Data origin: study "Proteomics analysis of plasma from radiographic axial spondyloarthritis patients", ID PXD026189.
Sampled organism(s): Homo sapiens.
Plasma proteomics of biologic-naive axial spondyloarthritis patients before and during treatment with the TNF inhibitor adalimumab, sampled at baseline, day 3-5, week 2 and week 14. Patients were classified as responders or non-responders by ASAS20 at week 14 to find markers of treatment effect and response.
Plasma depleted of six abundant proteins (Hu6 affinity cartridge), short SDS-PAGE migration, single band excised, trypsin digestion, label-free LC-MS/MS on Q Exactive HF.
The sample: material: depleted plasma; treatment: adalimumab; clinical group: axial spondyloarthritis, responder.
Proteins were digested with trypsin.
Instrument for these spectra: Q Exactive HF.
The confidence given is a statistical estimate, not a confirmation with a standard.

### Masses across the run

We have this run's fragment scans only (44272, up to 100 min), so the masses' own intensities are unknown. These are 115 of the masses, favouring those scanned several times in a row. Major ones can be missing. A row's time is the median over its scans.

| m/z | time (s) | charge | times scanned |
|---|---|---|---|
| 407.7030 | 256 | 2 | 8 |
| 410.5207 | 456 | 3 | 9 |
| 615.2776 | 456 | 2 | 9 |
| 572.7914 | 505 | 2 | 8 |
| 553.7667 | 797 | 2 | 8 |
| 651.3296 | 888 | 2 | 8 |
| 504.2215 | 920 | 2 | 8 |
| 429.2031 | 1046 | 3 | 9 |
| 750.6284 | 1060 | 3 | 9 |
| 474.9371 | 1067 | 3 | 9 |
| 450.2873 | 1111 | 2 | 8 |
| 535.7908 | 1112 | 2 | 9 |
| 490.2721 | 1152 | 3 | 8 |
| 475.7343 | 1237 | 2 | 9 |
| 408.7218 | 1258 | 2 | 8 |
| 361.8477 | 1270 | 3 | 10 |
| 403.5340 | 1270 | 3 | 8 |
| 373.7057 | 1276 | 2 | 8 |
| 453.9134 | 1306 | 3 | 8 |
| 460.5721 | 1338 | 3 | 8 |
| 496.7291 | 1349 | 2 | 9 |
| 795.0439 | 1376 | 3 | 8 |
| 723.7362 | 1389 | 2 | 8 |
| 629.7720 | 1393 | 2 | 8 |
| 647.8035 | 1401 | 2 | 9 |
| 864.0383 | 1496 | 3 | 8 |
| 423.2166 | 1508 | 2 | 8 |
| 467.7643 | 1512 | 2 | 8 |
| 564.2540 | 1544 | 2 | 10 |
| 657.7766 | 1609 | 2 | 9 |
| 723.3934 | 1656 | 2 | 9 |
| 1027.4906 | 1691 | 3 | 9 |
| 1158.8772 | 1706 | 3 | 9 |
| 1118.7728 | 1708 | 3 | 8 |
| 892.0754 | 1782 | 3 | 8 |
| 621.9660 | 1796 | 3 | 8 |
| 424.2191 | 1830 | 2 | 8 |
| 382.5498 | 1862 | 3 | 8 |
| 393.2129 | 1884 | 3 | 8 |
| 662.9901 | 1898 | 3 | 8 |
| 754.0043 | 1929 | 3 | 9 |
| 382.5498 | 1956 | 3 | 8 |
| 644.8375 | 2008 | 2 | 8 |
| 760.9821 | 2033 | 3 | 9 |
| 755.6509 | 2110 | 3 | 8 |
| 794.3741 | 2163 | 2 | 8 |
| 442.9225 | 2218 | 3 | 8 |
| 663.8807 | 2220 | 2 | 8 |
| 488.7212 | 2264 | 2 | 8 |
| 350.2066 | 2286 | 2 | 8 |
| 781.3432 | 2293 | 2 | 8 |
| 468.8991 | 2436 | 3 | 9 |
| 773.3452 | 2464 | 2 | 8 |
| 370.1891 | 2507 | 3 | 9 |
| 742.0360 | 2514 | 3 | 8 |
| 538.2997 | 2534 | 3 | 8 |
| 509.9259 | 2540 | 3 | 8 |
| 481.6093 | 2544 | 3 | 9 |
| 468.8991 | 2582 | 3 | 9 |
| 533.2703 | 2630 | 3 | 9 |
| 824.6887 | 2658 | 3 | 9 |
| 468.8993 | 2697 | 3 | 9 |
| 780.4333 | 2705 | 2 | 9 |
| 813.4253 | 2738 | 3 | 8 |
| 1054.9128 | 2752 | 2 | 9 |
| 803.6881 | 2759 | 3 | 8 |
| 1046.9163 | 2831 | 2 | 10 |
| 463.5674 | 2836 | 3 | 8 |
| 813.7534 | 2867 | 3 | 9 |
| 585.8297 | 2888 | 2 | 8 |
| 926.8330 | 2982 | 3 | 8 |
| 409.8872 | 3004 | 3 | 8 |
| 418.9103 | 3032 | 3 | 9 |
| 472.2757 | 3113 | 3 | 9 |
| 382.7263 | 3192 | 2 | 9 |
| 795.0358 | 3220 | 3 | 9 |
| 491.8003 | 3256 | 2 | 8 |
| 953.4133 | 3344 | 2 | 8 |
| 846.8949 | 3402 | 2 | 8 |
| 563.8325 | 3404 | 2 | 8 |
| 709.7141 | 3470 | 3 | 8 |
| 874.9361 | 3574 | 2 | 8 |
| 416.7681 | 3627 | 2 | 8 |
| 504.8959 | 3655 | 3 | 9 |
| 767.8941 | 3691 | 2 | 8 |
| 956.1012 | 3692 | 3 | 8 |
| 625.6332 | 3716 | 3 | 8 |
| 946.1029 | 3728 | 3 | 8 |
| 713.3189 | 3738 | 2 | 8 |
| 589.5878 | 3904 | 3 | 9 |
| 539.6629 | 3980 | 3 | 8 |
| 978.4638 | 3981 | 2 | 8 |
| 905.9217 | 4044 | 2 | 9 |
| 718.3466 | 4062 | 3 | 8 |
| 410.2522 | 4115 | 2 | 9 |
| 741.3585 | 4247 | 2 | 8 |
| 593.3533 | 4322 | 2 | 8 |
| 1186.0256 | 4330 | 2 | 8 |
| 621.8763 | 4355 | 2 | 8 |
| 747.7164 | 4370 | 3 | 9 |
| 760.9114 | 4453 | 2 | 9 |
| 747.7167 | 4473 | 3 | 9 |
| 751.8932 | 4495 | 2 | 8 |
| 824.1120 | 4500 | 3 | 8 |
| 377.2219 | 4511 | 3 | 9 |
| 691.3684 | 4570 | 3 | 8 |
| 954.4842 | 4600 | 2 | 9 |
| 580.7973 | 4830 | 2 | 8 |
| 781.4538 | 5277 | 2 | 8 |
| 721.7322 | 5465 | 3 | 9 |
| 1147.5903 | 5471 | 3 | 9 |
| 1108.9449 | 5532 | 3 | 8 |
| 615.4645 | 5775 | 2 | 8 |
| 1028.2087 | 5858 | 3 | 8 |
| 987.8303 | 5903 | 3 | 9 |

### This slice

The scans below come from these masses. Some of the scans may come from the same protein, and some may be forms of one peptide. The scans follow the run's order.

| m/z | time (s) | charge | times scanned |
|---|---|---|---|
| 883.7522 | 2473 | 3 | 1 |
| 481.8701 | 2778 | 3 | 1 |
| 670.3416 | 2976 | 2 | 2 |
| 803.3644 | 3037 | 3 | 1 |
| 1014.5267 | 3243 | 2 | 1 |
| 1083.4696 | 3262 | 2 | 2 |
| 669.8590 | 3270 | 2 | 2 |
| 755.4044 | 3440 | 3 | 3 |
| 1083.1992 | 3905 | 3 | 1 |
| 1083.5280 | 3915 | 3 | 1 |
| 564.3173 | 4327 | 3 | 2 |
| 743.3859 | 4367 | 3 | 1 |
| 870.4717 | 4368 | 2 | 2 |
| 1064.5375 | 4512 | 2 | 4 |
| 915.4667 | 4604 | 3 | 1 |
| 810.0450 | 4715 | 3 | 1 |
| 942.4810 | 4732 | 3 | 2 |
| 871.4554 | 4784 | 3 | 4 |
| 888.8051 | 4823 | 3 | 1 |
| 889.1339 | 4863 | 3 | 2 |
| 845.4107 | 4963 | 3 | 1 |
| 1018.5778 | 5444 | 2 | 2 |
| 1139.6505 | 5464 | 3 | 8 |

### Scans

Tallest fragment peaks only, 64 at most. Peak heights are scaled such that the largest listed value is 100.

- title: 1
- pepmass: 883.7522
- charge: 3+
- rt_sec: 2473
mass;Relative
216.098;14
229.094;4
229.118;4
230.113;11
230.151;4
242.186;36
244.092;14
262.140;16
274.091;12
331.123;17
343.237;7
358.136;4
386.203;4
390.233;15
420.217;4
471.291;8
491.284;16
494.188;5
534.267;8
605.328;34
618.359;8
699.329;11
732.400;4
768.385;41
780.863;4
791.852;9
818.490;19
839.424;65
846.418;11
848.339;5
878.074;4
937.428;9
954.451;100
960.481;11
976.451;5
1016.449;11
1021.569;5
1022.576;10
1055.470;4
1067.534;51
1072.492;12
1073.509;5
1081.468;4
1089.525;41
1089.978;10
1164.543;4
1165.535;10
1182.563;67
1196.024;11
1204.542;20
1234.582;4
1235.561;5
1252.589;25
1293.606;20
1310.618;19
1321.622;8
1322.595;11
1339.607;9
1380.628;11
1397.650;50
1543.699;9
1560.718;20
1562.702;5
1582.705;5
Sequences that fit:
  LKTQFNNNEYSQDLDAYNTKDK [99%]
Labelled peaks: int(SQ) (216.098) | int(NN) (229.094) | int(DL) (229.118) | int(TQ) (230.113) | int(KT) (230.151) | b2 (242.186) | int(NE) (244.092) | y2 (262.140) | int(SQD) (331.123) | b3 (343.237) | int(NNE) (358.136) | y3 (390.233) | y7^2 (420.217) | b4 (471.291) | y4 (491.284) | int(NEYS) (494.188) | y9^2 (534.267) | y5 (605.328) | b5 (618.359) | y12^2 (699.329) | b6 (732.400) | y6 (768.385) | y13^2 (780.863) | b13^2 (791.852) | y7 (839.424) | prec-NH3^3 (878.074) | y8-NH3 (937.428) | y8 (954.451) | b8 (960.481) | y17^2 (1016.449) | y9 (1067.534) | b9-NH3 (1072.492) | y18-NH3^2 (1081.468) | b9 (1089.525) | y18^2 (1089.978) | y10-H2O (1164.543) | y10-NH3 (1165.535) | y10 (1182.563) | y20-NH3^2 (1196.024) | y20^2 (1204.542) | b10-H2O (1234.582) | b10-NH3 (1235.561) | b10 (1252.589) | y11-NH3 (1293.606) | y11 (1310.618) | b11-H2O (1321.622) | b11-NH3 (1322.595) | b11 (1339.607) | y12-NH3 (1380.628) | y12 (1397.650) | y13-NH3 (1543.699) | y13 (1560.718) | b13 (1582.705)

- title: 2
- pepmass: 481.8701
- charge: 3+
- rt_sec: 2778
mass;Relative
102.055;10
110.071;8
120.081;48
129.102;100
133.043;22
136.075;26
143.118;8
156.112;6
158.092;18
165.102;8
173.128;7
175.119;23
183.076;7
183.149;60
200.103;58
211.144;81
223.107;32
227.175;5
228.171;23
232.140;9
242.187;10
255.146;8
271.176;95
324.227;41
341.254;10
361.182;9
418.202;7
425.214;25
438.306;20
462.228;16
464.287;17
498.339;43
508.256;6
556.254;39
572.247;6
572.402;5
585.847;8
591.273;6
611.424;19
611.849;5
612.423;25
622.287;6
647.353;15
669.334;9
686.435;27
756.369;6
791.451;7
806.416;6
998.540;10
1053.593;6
Sequences that fit:
  M[Oxidation]SDVEENNFEGR selected as M+1 [70%]
Labelled peaks: Imm-E (102.055) | Imm-F (120.081) | y1-NH3 (158.092) | y1 (175.119) | y2 (232.140) | y3 (361.182) | y4 (508.256) | y5 (622.287)

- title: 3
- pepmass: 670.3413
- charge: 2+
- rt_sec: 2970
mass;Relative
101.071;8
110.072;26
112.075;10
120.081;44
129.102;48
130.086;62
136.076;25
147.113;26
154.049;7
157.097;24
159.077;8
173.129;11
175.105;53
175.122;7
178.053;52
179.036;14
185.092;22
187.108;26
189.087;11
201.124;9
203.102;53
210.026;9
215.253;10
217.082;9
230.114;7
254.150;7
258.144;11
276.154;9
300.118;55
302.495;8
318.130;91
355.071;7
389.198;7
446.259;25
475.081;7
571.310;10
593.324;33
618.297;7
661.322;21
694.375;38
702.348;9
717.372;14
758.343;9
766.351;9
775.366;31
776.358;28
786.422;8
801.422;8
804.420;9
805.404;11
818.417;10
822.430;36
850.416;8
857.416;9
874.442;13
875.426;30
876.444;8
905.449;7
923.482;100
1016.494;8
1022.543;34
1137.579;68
Sequences that fit:
  TTDVTQTFGIEK [99%]
Labelled peaks: Imm-Q (101.071) | Imm-F (120.081) | y1-H2O (129.102) | y1-NH3 (130.086) | y1 (147.113) | int(VT-CO) (173.129) | a2 (175.105) | b2-H2O (185.092) | int(TD-CO) (189.087) | int(VT) (201.124) | b2 (203.102) | int(TD) (217.082) | int(TQ) (230.114) | y2-H2O (258.144) | y2 (276.154) | b3-H2O (300.118) | b3 (318.130) | y4 (446.259) | y5 (593.324) | y6 (694.375) | y7-H2O (804.420) | y7-NH3 (805.404) | y7 (822.430) | y8 (923.482) | y9 (1022.543) | y10 (1137.579)

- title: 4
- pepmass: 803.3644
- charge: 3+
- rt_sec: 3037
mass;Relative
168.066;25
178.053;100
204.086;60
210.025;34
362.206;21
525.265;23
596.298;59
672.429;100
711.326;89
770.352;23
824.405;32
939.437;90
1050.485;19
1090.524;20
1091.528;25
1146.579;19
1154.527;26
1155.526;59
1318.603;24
Sequences that fit:
  LKTQ[Deamidated]FNNNEYSQDLDAYNTK selected as M+1 [20%]
  LKTQ[Deamidated]FNNNEYSQ[Deamidated]DLDAYNTK [10%]
  LKTQFNNN[Deamidated]EYSQ[Deamidated]DLDAYNTK [10%]
  LKTQFNN[Deamidated]NEYSQ[Deamidated]DLDAYNTK [10%]
Labelled peaks under the best match: y3 (362.206) | y4 (525.265) | y5 (596.298) | y6 (711.326) | y7 (824.405) | y8 (939.437) | y9-NH3 (1050.485) | b9 (1090.524) | b9 13C (1091.528) | y10 (1154.527) | y10 13C (1155.526)

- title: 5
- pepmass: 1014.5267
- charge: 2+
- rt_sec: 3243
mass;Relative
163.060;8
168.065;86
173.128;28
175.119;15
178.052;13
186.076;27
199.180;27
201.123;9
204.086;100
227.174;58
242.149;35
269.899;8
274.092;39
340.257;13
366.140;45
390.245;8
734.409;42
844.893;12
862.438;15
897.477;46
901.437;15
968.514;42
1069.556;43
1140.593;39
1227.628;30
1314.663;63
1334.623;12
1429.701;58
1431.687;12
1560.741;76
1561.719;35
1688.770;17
Sequences that fit:
  LLLQMDSSATAYGSTVSKR [99%]
Labelled peaks: int(TV-CO) (173.128) | y1 (175.119) | a2 (199.180) | int(TV) (201.123) | b2 (227.174) | int(LQ) (242.149) | b3 (340.257) | y3 (390.245) | y7 (734.409) | y16^2 (844.893) | y8 (897.477) | y17^2 (901.437) | y9 (968.514) | y10 (1069.556) | y11 (1140.593) | y12 (1227.628) | y13 (1314.663) | b13-NH3 (1334.623) | y14 (1429.701) | y15 (1560.741) | y16 (1688.770)

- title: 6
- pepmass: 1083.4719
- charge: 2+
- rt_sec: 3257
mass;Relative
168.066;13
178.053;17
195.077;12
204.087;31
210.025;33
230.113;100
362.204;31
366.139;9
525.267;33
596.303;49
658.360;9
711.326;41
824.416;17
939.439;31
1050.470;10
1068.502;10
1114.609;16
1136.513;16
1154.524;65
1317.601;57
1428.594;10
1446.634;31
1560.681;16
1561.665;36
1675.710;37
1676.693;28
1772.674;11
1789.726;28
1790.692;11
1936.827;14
Sequences that fit:
  TQFNN[Deamidated]NEYSQDLDAYNTK [45%]
  TQFN[Deamidated]NNEYSQDLDAYNTK [25%]
  TQFNNN[Deamidated]EYSQDLDAYNTK [25%]
Too few site-determining ions to place the modification firmly.
Labelled peaks under the best match: b2 (230.113) | y3 (362.204) | y4 (525.267) | y5 (596.303) | y6 (711.326) | y7 (824.416) | y8 (939.439) | y9-NH3 (1050.470) | y10-H2O (1136.513) | y10 (1154.524) | y11 (1317.601) | y12 (1446.634) | y13 (1560.681) | y14 (1675.710) | y15 (1789.726) | y16 (1936.827)

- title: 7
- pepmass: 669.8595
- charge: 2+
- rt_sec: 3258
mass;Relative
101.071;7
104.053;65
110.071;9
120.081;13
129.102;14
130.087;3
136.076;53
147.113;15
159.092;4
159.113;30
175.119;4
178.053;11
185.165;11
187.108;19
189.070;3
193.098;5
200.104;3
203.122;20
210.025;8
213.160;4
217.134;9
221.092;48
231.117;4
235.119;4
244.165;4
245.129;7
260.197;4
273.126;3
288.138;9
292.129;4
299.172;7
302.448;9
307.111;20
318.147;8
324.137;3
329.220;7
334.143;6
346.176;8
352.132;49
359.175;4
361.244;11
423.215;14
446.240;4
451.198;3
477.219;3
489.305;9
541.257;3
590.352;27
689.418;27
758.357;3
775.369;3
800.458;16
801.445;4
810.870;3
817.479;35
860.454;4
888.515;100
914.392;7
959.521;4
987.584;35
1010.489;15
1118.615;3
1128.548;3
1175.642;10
Sequences that fit:
  YGMVAQVTQTLK [99%]
Labelled peaks: Imm-Q (101.071) | Imm-M (104.053) | y1-H2O (129.102) | y1-NH3 (130.087) | Imm-Y (136.076) | y1 (147.113) | int(GM) (189.070) | a2 (193.098) | int(AQ) (200.104) | int(MV-CO) (203.122) | b2 (221.092) | int(MV) (231.117) | y2 (260.197) | int(GMV) (288.138) | int(VAQ) (299.172) | a3 (324.137) | b3 (352.132) | int(GMVA) (359.175) | y3 (361.244) | b4 (451.198) | y4 (489.305) | y5 (590.352) | y6 (689.418) | y7-NH3 (800.458) | y7 (817.479) | y8 (888.515) | y9 (987.584) | y10 (1118.615) | y11 (1175.642)

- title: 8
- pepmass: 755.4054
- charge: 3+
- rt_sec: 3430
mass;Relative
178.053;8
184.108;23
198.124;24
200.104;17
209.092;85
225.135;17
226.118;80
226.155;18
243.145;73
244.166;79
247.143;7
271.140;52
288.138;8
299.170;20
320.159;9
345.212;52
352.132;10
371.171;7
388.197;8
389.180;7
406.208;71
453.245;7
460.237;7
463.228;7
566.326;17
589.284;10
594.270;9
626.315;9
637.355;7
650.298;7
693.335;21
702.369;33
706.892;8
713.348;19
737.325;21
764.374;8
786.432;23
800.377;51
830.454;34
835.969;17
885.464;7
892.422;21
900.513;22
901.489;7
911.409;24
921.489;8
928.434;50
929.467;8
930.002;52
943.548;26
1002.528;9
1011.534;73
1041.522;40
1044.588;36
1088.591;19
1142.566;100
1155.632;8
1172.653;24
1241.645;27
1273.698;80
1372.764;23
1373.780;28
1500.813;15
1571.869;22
Sequences that fit:
  NKYGMVAQVTQTLKLEDTPK [99%]
Labelled peaks: int(AQ) (200.104) | b2-H2O (225.135) | b2-NH3 (226.118) | y2-H2O (226.155) | b2 (243.145) | y2 (244.166) | int(GMV) (288.138) | int(VAQ) (299.170) | y3 (345.212) | int(YGM) (352.132) | b3-H2O (388.197) | b3-NH3 (389.180) | b3 (406.208) | y4 (460.237) | b4 (463.228) | y5 (589.284) | b5 (594.270) | y11^2 (637.355) | b6 (693.335) | y6 (702.369) | b7 (764.374) | y14^2 (786.432) | y7 (830.454) | y15^2 (835.969) | b8 (892.422) | y16^2 (901.489) | y17-NH3^2 (921.489) | y17^2 (930.002) | y8 (943.548) | y18^2 (1011.534) | y9 (1044.588) | y10-NH3 (1155.632) | y10 (1172.653) | y11 (1273.698) | y12 (1372.764) | y13 (1500.813) | y14 (1571.869)

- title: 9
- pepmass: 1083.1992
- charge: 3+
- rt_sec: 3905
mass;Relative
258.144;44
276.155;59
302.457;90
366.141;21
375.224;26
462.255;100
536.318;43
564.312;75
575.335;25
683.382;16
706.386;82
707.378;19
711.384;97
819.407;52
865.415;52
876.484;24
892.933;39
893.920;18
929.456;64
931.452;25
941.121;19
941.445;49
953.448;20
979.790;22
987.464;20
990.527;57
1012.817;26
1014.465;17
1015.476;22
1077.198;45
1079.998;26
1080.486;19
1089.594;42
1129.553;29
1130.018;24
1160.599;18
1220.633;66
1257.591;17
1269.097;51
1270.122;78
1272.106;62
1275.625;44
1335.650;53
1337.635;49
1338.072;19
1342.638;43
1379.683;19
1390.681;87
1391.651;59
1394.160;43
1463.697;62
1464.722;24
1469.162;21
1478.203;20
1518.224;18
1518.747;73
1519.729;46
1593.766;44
Sequences that fit:
  VLVDHFGYTKDDKHEQDMVNGIMLSVEK [99%]
Labelled peaks: y2-H2O (258.144) | y2 (276.155) | y3 (375.224) | y4 (462.255) | a5 (536.318) | b5 (564.312) | y5 (575.335) | a6 (683.382) | y6 (706.386) | b6 (711.384) | b14-H2O^2 (819.407) | y15^2 (865.415) | y8 (876.484) | b15^2 (892.933) | y16^2 (929.456) | b8 (931.452) | y9 (990.527) | b17^2 (1014.465) | prec-H2O^3 (1077.198) | b18^2 (1079.998) | y10 (1089.594) | b19^2 (1129.553) | b10 (1160.599) | y11 (1220.633) | y22^2 (1269.097) | b11 (1275.625) | y12 (1335.650) | y23^2 (1342.638) | b12 (1390.681) | y13 (1463.697) | b26-NH3^2 (1478.203) | y26^2 (1518.224) | b13 (1518.747)

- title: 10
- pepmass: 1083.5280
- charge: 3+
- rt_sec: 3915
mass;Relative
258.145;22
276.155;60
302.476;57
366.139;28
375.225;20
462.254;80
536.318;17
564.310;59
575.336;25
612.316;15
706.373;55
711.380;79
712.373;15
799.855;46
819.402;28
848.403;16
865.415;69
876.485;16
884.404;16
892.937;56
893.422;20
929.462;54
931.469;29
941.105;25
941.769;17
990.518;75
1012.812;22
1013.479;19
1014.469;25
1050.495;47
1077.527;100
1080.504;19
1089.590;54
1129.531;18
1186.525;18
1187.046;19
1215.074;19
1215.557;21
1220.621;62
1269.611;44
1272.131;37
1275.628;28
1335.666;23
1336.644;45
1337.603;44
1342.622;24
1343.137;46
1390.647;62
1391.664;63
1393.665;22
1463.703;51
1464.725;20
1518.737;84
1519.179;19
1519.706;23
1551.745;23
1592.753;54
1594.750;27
Sequences that fit:
  VLVDHFGYTKDDKHEQDMVNGIMLSVEK selected as M+1 [85%]
Labelled peaks: y2-H2O (258.145) | y2 (276.155) | y3 (375.225) | y4 (462.254) | a5 (536.318) | b5 (564.310) | y5 (575.336) | y6 (706.373) | b6 (711.380) | b14-H2O^2 (819.402) | y15^2 (865.415) | y8 (876.485) | b15-NH3^2 (884.404) | b15^2 (892.937) | y16^2 (929.462) | b8 (931.469) | y9 (990.518) | b17^2 (1014.469) | prec-NH3^3 (1077.527) | y10 (1089.590) | b19^2 (1129.531) | b20^2 (1186.525) | b21^2 (1215.074) | y11 (1220.621) | b11 (1275.628) | y12 (1335.666) | y23^2 (1342.622) | b12 (1390.647) | b24^2 (1393.665) | y13 (1463.703) | b13 (1518.737) | y14 (1592.753)

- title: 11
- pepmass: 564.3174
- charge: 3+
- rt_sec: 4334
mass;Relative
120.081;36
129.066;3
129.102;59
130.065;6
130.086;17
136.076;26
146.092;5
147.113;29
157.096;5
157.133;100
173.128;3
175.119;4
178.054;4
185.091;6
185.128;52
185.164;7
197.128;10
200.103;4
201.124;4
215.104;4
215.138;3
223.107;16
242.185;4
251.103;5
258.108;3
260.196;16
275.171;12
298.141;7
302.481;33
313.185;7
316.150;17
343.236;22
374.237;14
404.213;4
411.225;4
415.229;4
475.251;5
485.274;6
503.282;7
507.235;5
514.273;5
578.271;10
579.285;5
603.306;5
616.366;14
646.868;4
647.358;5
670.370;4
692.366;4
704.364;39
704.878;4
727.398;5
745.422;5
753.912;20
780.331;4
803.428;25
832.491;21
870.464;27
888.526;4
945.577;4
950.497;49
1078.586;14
Sequences that fit:
  ALVDTLKFVTQAEGAK [99%]
Labelled peaks: Imm-F (120.081) | int(GA) (129.066) | y1-H2O (129.102) | y1-NH3 (130.086) | y1 (147.113) | a2 (157.133) | b2 (185.128) | int(TL-H2O) (197.128) | int(QA) (200.103) | y2-NH3 (201.124) | int(VD) (215.104) | int(TL) (215.138) | int(LK) (242.185) | int(AEG) (258.108) | y3 (275.171) | int(VDT-H2O) (298.141) | int(VDT) (316.150) | int(TLK) (343.236) | y4 (404.213) | y5 (475.251) | y6 (603.306) | y12^2 (646.868) | y7 (704.364) | y14^2 (753.912) | y8 (803.428) | b8 (888.526) | y9 (950.497) | y10 (1078.586)

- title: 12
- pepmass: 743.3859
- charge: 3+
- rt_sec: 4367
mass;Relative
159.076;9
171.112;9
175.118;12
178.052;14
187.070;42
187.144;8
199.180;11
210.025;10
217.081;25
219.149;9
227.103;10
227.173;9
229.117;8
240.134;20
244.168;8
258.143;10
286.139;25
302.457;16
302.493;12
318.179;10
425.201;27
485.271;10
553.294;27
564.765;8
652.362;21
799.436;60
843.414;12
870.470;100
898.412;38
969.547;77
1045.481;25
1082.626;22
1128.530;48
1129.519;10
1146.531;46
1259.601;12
Sequences that fit:
  DAVEKPQ[Deamidated]EFTIVAFVKYDK [90%]
Labelled peaks: a2 (159.076) | int(AV) (171.112) | b2 (187.070) | int(PQ[Deamidated]) (227.103) | int(VE) (229.117) | a3 (258.143) | b3 (286.139) | y5-NH3^2 (318.179) | y3 (425.201) | y8^2 (485.271) | y4 (553.294) | b10-H2O^2 (564.765) | y5 (652.362) | y6 (799.436) | y7 (870.470) | b8 (898.412) | y8 (969.547) | b9 (1045.481) | y9 (1082.626) | b10-H2O (1128.530) | b10-NH3 (1129.519) | b10 (1146.531) | b11 (1259.601)

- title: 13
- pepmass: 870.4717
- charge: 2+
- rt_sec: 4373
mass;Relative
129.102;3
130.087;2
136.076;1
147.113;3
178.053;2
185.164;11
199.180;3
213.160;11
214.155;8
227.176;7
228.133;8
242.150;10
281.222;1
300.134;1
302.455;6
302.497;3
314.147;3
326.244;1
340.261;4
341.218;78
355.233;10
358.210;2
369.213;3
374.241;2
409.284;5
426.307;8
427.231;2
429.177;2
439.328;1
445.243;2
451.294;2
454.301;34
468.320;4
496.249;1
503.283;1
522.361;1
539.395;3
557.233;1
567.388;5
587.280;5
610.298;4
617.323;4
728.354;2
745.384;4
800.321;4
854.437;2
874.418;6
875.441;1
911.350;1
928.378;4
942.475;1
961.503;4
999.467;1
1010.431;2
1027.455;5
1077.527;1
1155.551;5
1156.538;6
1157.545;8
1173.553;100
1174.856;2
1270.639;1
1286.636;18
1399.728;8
Sequences that fit:
  IVQILPW[Oxidation]EQNEQVK [70%]
  IVQILP[Oxidation]WEQNEQVK [5%]
Too few site-determining ions to place the modification firmly.
Labelled peaks under the best match: y1-H2O (129.102) | y1-NH3 (130.087) | y1 (147.113) | a2 (185.164) | int(IL-CO) (199.180) | b2 (213.160) | int(QI-CO) (214.155) | int(IL) (227.176) | int(VQ) (228.133) | int(QI) (242.150) | int(PW[Oxidation]) (300.134) | b3 (341.218) | int(QIL) (355.233) | y3 (374.241) | a4 (426.307) | int(PW[Oxidation]E) (429.177) | b4 (454.301) | y4 (503.283) | a5 (539.395) | int(PW[Oxidation]EQ) (557.233) | b5 (567.388) | y9^2 (587.280) | y5 (617.323) | y6-NH3 (728.354) | y6 (745.384) | int(PW[Oxidation]EQNE) (800.321) | y7 (874.418) | y9-H2O (1155.551) | y9 (1173.553) | y10 (1286.636) | y11 (1399.728)

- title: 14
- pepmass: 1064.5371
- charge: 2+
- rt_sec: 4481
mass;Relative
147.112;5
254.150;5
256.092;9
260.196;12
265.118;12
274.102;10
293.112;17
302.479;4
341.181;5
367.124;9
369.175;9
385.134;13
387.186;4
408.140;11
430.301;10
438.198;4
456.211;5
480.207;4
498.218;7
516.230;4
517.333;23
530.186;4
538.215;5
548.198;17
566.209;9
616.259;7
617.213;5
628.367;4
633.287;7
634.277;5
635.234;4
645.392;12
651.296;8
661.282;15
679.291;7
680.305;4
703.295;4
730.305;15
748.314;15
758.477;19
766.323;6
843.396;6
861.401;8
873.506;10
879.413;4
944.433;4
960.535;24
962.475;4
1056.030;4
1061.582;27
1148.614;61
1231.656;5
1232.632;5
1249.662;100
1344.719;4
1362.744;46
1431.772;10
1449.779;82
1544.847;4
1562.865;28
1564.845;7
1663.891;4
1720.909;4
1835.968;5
Sequences that fit:
  YEDGTLSLTSTSDLQSGIIK [99%]
Labelled peaks: y1 (147.112) | int(DGT-H2O) (256.092) | y2 (260.196) | a2 (265.118) | int(DGT) (274.102) | b2 (293.112) | int(DGTL) (387.186) | b3 (408.140) | y4 (430.301) | y5 (517.333) | a5 (538.215) | b5-H2O (548.198) | b5 (566.209) | y6-NH3 (628.367) | y6 (645.392) | a6 (651.296) | b6-H2O (661.282) | b6 (679.291) | b7-H2O (748.314) | y7 (758.477) | b7 (766.323) | b8-H2O (861.401) | y8 (873.506) | b8 (879.413) | y9 (960.535) | prec-NH3^2 (1056.030) | y10 (1061.582) | y11 (1148.614) | y12-H2O (1231.656) | y12-NH3 (1232.632) | y12 (1249.662) | y13 (1362.744) | y14-H2O (1431.772) | y14 (1449.779) | y15-H2O (1544.847) | y15 (1562.865) | y18 (1835.968)

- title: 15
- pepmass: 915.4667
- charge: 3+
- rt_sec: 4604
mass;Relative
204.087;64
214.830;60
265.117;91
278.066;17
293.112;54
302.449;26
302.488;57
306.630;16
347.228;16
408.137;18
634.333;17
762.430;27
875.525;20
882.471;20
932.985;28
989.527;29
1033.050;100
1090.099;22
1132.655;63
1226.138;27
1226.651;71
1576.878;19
Sequences that fit:
  YEDGTLSLTSTSDLQSGIIKN[Deamidated]TASLK selected as M+1 [90%]
Labelled peaks: a2 (265.117) | b2 (293.112) | y3 (347.228) | b3 (408.137) | y6 (634.333) | y7 (762.430) | y8 (875.525) | y17^2 (882.471) | y18^2 (932.985) | y19^2 (989.527) | y20^2 (1033.050) | y11 (1132.655) | y24^2 (1226.138)

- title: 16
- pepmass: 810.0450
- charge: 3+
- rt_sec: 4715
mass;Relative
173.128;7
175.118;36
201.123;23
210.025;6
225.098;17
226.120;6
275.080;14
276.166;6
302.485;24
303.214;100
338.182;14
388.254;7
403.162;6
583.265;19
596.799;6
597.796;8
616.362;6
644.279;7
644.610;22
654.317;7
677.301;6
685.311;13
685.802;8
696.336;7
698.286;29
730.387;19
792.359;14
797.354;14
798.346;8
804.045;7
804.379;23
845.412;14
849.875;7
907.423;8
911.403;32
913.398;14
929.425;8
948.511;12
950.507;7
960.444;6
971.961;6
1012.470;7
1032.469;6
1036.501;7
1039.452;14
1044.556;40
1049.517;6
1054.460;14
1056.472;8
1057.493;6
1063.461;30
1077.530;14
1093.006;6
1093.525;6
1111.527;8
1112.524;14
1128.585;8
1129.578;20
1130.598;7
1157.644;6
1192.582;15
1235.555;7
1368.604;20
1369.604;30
Sequences that fit:
  DKDQEVLLQTFLDDASPGDKR + a calcium ion in place of two protons (+37.947 Da) (site open) [40%]
Labelled peaks: y1 (175.118) | b2-H2O (226.120) | y2 (303.214) | y7 (730.387) | b13^2 (792.359) | prec-H2O^3 (804.045) | prec-NH3^3 (804.379) | y8 (845.412) | b14^2 (849.875) | y9 (960.444) | b19-H2O^2 (1054.460) | b19^2 (1063.461) | y19^2 (1093.006)

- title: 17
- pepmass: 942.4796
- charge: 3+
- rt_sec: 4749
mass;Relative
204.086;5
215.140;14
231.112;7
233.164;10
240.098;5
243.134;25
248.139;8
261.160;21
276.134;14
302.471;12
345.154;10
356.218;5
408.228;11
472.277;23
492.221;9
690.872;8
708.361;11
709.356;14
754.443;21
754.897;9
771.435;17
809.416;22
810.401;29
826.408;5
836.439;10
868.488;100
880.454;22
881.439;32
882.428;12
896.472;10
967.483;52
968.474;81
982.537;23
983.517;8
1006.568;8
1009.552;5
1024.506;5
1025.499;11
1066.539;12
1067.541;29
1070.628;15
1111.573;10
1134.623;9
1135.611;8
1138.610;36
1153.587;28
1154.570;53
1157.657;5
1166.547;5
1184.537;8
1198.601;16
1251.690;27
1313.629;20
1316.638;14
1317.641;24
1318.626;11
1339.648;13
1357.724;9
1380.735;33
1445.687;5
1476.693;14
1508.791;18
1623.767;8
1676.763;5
Sequences that fit:
  LELELRPTGEIEQYSVSATYELQ[Deamidated]R [85%]
Labelled peaks: a2 (215.140) | b2 (243.134) | b3 (356.218) | b12^2 (690.872) | y5 (709.356) | b6 (754.443) | b13^2 (754.897) | y6 (810.401) | b14^2 (836.439) | y7 (881.439) | y8 (968.474) | b9 (1009.552) | y9 (1067.541) | b10 (1138.610) | y10 (1154.570) | b11 (1251.690) | y11 (1317.641) | b12 (1380.735) | y12 (1445.687) | b13 (1508.791)

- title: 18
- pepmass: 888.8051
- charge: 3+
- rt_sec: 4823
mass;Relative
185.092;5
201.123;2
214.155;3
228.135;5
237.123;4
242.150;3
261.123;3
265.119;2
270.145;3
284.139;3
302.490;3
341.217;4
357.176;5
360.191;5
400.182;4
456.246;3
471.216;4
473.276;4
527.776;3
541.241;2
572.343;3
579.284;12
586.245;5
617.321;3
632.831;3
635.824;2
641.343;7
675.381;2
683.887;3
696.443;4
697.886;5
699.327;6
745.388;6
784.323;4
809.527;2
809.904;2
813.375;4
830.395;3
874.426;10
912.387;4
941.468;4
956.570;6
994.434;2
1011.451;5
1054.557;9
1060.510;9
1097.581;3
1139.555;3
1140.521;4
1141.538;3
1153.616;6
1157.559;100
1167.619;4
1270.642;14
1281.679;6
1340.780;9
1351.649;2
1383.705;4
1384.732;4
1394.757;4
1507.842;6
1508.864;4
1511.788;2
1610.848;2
Sequences that fit:
  SPSQADINKIVQILPWEQNEQVK [99%]
Labelled peaks: b2 (185.092) | int(QI-CO) (214.155) | int(IN) (228.135) | int(QI) (242.150) | int(PW) (284.139) | int(IVQ) (341.217) | int(EQV) (357.176) | b4 (400.182) | b5 (471.216) | b10^2 (527.776) | int(PWEQ) (541.241) | y9^2 (579.284) | b6 (586.245) | y5 (617.321) | b12-NH3^2 (632.831) | y10^2 (635.824) | b12^2 (641.343) | b13^2 (697.886) | b7 (699.327) | y6 (745.388) | int(PWEQNE) (784.323) | b8 (813.375) | y7 (874.426) | b9 (941.468) | b10 (1054.557) | y8 (1060.510) | y18^2 (1097.581) | y9-H2O (1139.555) | y9-NH3 (1140.521) | b11 (1153.616) | y9 (1157.559) | y10 (1270.642) | b12 (1281.679) | y11 (1383.705) | b13 (1394.757) | b14 (1507.842) | y12 (1511.788) | y13 (1610.848)

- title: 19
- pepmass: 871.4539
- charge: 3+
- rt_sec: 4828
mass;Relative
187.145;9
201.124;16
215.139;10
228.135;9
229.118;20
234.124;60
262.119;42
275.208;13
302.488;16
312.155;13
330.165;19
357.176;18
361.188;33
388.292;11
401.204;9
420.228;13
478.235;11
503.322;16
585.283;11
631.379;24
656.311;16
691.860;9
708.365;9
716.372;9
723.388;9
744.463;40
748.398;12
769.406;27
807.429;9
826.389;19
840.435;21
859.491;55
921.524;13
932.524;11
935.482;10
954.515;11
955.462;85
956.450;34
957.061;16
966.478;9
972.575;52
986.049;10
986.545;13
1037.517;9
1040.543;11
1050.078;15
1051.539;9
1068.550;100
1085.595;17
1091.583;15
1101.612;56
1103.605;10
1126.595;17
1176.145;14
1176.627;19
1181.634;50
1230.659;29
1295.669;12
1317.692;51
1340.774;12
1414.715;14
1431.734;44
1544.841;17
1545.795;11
Sequences that fit:
  NFVASHIAN[Deamidated]ILNSEELDIQDLKK [99%]
Labelled peaks: int(N[Deamidated]I-CO) (201.124) | int(LN) (228.135) | int(N[Deamidated]I) (229.118) | a2 (234.124) | b2 (262.119) | y2 (275.208) | int(DIQ) (357.176) | b3 (361.188) | y3 (388.292) | b9^2 (478.235) | y4 (503.322) | y5 (631.379) | b6 (656.311) | b13^2 (691.860) | y12^2 (716.372) | y6 (744.463) | b7 (769.406) | b8 (840.435) | y7 (859.491) | b9 (955.462) | y8 (972.575) | b10 (1068.550) | y9 (1101.612) | y20^2 (1126.595) | b11 (1181.634) | y10 (1230.659) | b12 (1295.669) | y11 (1317.692) | y12-NH3 (1414.715) | y12 (1431.734)

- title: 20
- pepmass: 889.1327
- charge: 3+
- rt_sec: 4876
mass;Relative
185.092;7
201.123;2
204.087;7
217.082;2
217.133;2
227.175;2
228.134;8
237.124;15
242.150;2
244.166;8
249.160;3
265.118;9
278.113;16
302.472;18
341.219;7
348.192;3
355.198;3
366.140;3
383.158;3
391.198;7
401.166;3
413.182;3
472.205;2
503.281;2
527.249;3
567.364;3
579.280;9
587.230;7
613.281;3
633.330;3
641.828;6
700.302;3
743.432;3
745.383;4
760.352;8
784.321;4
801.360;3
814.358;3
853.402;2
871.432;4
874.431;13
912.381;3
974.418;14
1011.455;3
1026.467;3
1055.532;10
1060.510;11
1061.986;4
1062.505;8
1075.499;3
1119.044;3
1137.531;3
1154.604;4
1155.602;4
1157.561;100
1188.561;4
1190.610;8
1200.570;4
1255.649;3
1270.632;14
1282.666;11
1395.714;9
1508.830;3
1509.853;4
Against scan 18, this peptide measures about 0.98 Da heavier. Shared peaks include scan 18's b2, y6, y7, y8, y9, y9^2 and y10. Moved by the same mass: that scan's b4 to 401.166, b5 to 472.205, b6 to 587.230, b7 to 700.302, b8 to 814.358.
Sequences that fit:
  SPSQ[Deamidated]ADINKIVQILPWEQNEQVK [98%]
Labelled peaks: b2 (185.092) | int(SQ[Deamidated]) (217.082) | int(IL) (227.175) | int(IN) (228.134) | int(QI) (242.150) | int(IVQ) (341.219) | b4-H2O (383.158) | b4 (401.166) | int(PWE) (413.182) | b5 (472.205) | y4 (503.281) | y9^2 (579.280) | b6 (587.230) | int(PSQ[Deamidated]ADI) (613.281) | b12-NH3^2 (633.330) | b12^2 (641.828) | b7 (700.302) | y6 (745.383) | int(PWEQNE) (784.321) | b8 (814.358) | y7 (874.431) | b10 (1055.532) | y8 (1060.510) | b11 (1154.604) | b11 13C (1155.602) | y9 (1157.561) | y10 (1270.632) | b12 (1282.666) | b14 (1508.830)

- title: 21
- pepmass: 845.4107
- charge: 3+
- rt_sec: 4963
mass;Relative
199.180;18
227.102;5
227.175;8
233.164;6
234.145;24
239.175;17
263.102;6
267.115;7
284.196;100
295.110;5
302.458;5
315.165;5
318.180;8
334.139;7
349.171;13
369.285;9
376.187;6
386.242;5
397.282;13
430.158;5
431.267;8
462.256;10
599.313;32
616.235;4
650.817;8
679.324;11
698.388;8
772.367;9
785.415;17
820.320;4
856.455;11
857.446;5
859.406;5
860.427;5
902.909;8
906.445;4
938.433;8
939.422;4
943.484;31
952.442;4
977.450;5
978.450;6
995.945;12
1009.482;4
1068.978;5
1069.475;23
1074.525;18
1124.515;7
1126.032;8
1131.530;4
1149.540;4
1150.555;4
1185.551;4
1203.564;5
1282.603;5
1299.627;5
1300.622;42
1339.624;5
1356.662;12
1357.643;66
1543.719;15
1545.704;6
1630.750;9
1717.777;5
Sequences that fit:
  GLLIFDASSSWGPQ[Deamidated]MSASVHLDSK [99%]
Labelled peaks: int(LL-CO) (199.180) | int(PQ[Deamidated]) (227.102) | int(LL) (227.175) | y2 (234.145) | int(FD) (263.102) | b3 (284.196) | int(FDA) (334.139) | y3 (349.171) | a4 (369.285) | int(IFD) (376.187) | b4 (397.282) | y4 (462.256) | y5 (599.313) | y12^2 (650.817) | y13^2 (679.324) | y6 (698.388) | y14^2 (772.367) | y7 (785.415) | y8 (856.455) | y16^2 (859.406) | y17^2 (902.909) | y18^2 (938.433) | y9 (943.484) | y19^2 (995.945) | y20^2 (1069.475) | y10 (1074.525) | y21^2 (1126.032) | y11-H2O (1185.551) | y11 (1203.564) | y12-H2O (1282.603) | y12 (1300.622) | y13-H2O (1339.624) | y13 (1357.643) | y14 (1543.719) | y15 (1630.750) | y16 (1717.777)

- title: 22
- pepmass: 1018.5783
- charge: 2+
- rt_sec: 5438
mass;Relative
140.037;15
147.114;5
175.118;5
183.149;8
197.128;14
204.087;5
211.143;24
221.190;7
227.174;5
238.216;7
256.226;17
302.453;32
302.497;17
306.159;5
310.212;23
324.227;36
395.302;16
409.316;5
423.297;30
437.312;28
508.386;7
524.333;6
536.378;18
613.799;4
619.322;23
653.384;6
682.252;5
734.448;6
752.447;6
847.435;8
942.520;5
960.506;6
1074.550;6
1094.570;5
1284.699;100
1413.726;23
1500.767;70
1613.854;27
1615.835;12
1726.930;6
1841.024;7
Sequences that fit:
  VPLLLSEPINIIDALEMR [99%]
Labelled peaks: y1 (175.118) | int(PL-CO) (183.149) | b2 (197.128) | int(PL) (211.143) | int(LL) (227.174) | y2 (306.159) | b3 (310.212) | int(PLL) (324.227) | a4 (395.302) | b4 (423.297) | int(PLLL) (437.312) | a5 (508.386) | b5 (536.378) | y5 (619.322) | int(PLLLSE) (653.384) | b7-H2O (734.448) | b7 (752.447) | y7 (847.435) | y8-H2O (942.520) | y8 (960.506) | y9 (1074.550) | y11 (1284.699) | y12 (1413.726) | y13 (1500.767) | y14 (1613.854) | y15 (1726.930)

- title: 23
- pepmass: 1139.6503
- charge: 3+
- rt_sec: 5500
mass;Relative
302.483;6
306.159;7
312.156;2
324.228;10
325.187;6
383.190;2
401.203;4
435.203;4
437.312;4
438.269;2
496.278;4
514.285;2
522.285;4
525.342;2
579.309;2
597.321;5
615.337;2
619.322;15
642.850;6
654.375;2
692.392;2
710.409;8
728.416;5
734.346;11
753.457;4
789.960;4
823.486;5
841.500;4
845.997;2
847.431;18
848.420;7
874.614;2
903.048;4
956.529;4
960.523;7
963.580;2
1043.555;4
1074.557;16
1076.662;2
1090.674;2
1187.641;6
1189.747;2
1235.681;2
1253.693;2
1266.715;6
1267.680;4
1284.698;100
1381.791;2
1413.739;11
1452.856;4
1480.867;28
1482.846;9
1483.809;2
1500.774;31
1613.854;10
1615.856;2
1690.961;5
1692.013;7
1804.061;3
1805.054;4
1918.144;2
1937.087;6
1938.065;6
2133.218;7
Compared with scan 22, this peptide measures about 1380.79 Da heavier. Recurring here: scan 22's y5, y7, y8, y9, y11, y12, y13 and y14. Moved by the same mass: scan 22's b4 to 1804.061 (b17 here), b7 to 2133.218 (b20 here).
Sequences that fit:
  TLADLTLLDSPIKVPLLLSEPINIIDALEMR [99%]
Labelled peaks: y2 (306.159) | int(PLL) (324.228) | int(PIN) (325.187) | b4-H2O (383.190) | b4 (401.203) | y3 (435.203) | int(PLLL) (437.312) | int(PINI) (438.269) | b5-H2O (496.278) | b5 (514.285) | b6-H2O (597.321) | b6 (615.337) | y5 (619.322) | y11^2 (642.850) | b7-H2O (710.409) | b7 (728.416) | y6 (734.346) | b8-H2O (823.486) | b8 (841.500) | b16^2 (845.997) | y7 (847.431) | b9 (956.529) | y8 (960.523) | b10 (1043.555) | y9 (1074.557) | y10 (1187.641) | b12-H2O (1235.681) | b12 (1253.693) | y11-NH3 (1267.680) | y11 (1284.698) | b13 (1381.791) | y12 (1413.739) | a14 (1452.856) | b14 (1480.867) | b28-H2O^2 (1482.846) | y13 (1500.774) | y14 (1613.854) | b17 (1804.061) | b17 13C (1805.054) | y17 (1937.087) | b20 (2133.218)

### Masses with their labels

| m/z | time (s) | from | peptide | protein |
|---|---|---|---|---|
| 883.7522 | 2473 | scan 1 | LKTQFNNNEYSQDLDAYNTKDK | APOB |
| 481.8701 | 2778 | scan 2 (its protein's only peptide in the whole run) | M[Oxidation]SDVEENNFEGR selected as M+1 (uncertain) | TRA2A, if the peptide is right (rests on one peptide) |
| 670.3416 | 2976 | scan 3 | TTDVTQTFGIEK | HGFAC |
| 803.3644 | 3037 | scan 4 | LKTQ[Deamidated]FNNNEYSQDLDAYNTK selected as M+1 (only a guess) | APOB, if the peptide is right |
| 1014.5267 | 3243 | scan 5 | LLLQMDSSATAYGSTVSKR | APOB |
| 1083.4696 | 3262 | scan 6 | TQFNN[Deamidated]NEYSQDLDAYNTK (site uncertain) | APOB |
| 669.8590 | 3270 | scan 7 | YGMVAQVTQTLK | APOB |
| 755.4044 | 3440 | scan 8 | NKYGMVAQVTQTLKLEDTPK | APOB |
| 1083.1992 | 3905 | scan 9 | VLVDHFGYTKDDKHEQDMVNGIMLSVEK | APOB |
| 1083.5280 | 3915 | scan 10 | VLVDHFGYTKDDKHEQDMVNGIMLSVEK selected as M+1 | APOB |
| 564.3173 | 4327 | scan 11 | ALVDTLKFVTQAEGAK | APOB |
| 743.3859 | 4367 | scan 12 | DAVEKPQ[Deamidated]EFTIVAFVKYDK | APOB |
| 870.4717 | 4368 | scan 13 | IVQILPW[Oxidation]EQNEQVK (uncertain) | APOB, if the peptide is right |
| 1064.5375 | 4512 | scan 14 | YEDGTLSLTSTSDLQSGIIK | APOB |
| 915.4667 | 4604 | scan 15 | YEDGTLSLTSTSDLQSGIIKN[Deamidated]TASLK selected as M+1 | APOB |
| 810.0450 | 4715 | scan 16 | DKDQEVLLQTFLDDASPGDKR with a calcium ion in place of two protons (+37.947 Da); the site is not settled (only a guess) | APOB, if the peptide is right |
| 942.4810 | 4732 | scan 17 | LELELRPTGEIEQYSVSATYELQ[Deamidated]R | APOB |
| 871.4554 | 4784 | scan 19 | NFVASHIAN[Deamidated]ILNSEELDIQDLKK | APOB |
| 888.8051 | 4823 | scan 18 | SPSQADINKIVQILPWEQNEQVK | APOB |
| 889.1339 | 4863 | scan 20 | SPSQ[Deamidated]ADINKIVQILPWEQNEQVK | APOB |
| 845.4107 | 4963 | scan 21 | GLLIFDASSSWGPQ[Deamidated]MSASVHLDSK | APOB |
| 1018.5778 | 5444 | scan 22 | VPLLLSEPINIIDALEMR | APOB |
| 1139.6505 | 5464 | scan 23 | TLADLTLLDSPIKVPLLLSEPINIIDALEMR | APOB |

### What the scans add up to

- Scans 1, 5, 6, 7, 8, 9, 10, 11, 12, 14, 15, 17, 18, 19, 20, 21, 22 and 23: 16 peptides of Apolipoprotein B-100 (APOB, P04114). These scans cover residues 274-293, 568-613, 733-760, 1001-1024, 1028-1043, 1146-1164, 1451-1474, 1537-1562, 1983-2004 and 2013-2062 of its 4563 residues. Scans 4, 13 and 16 may belong here too.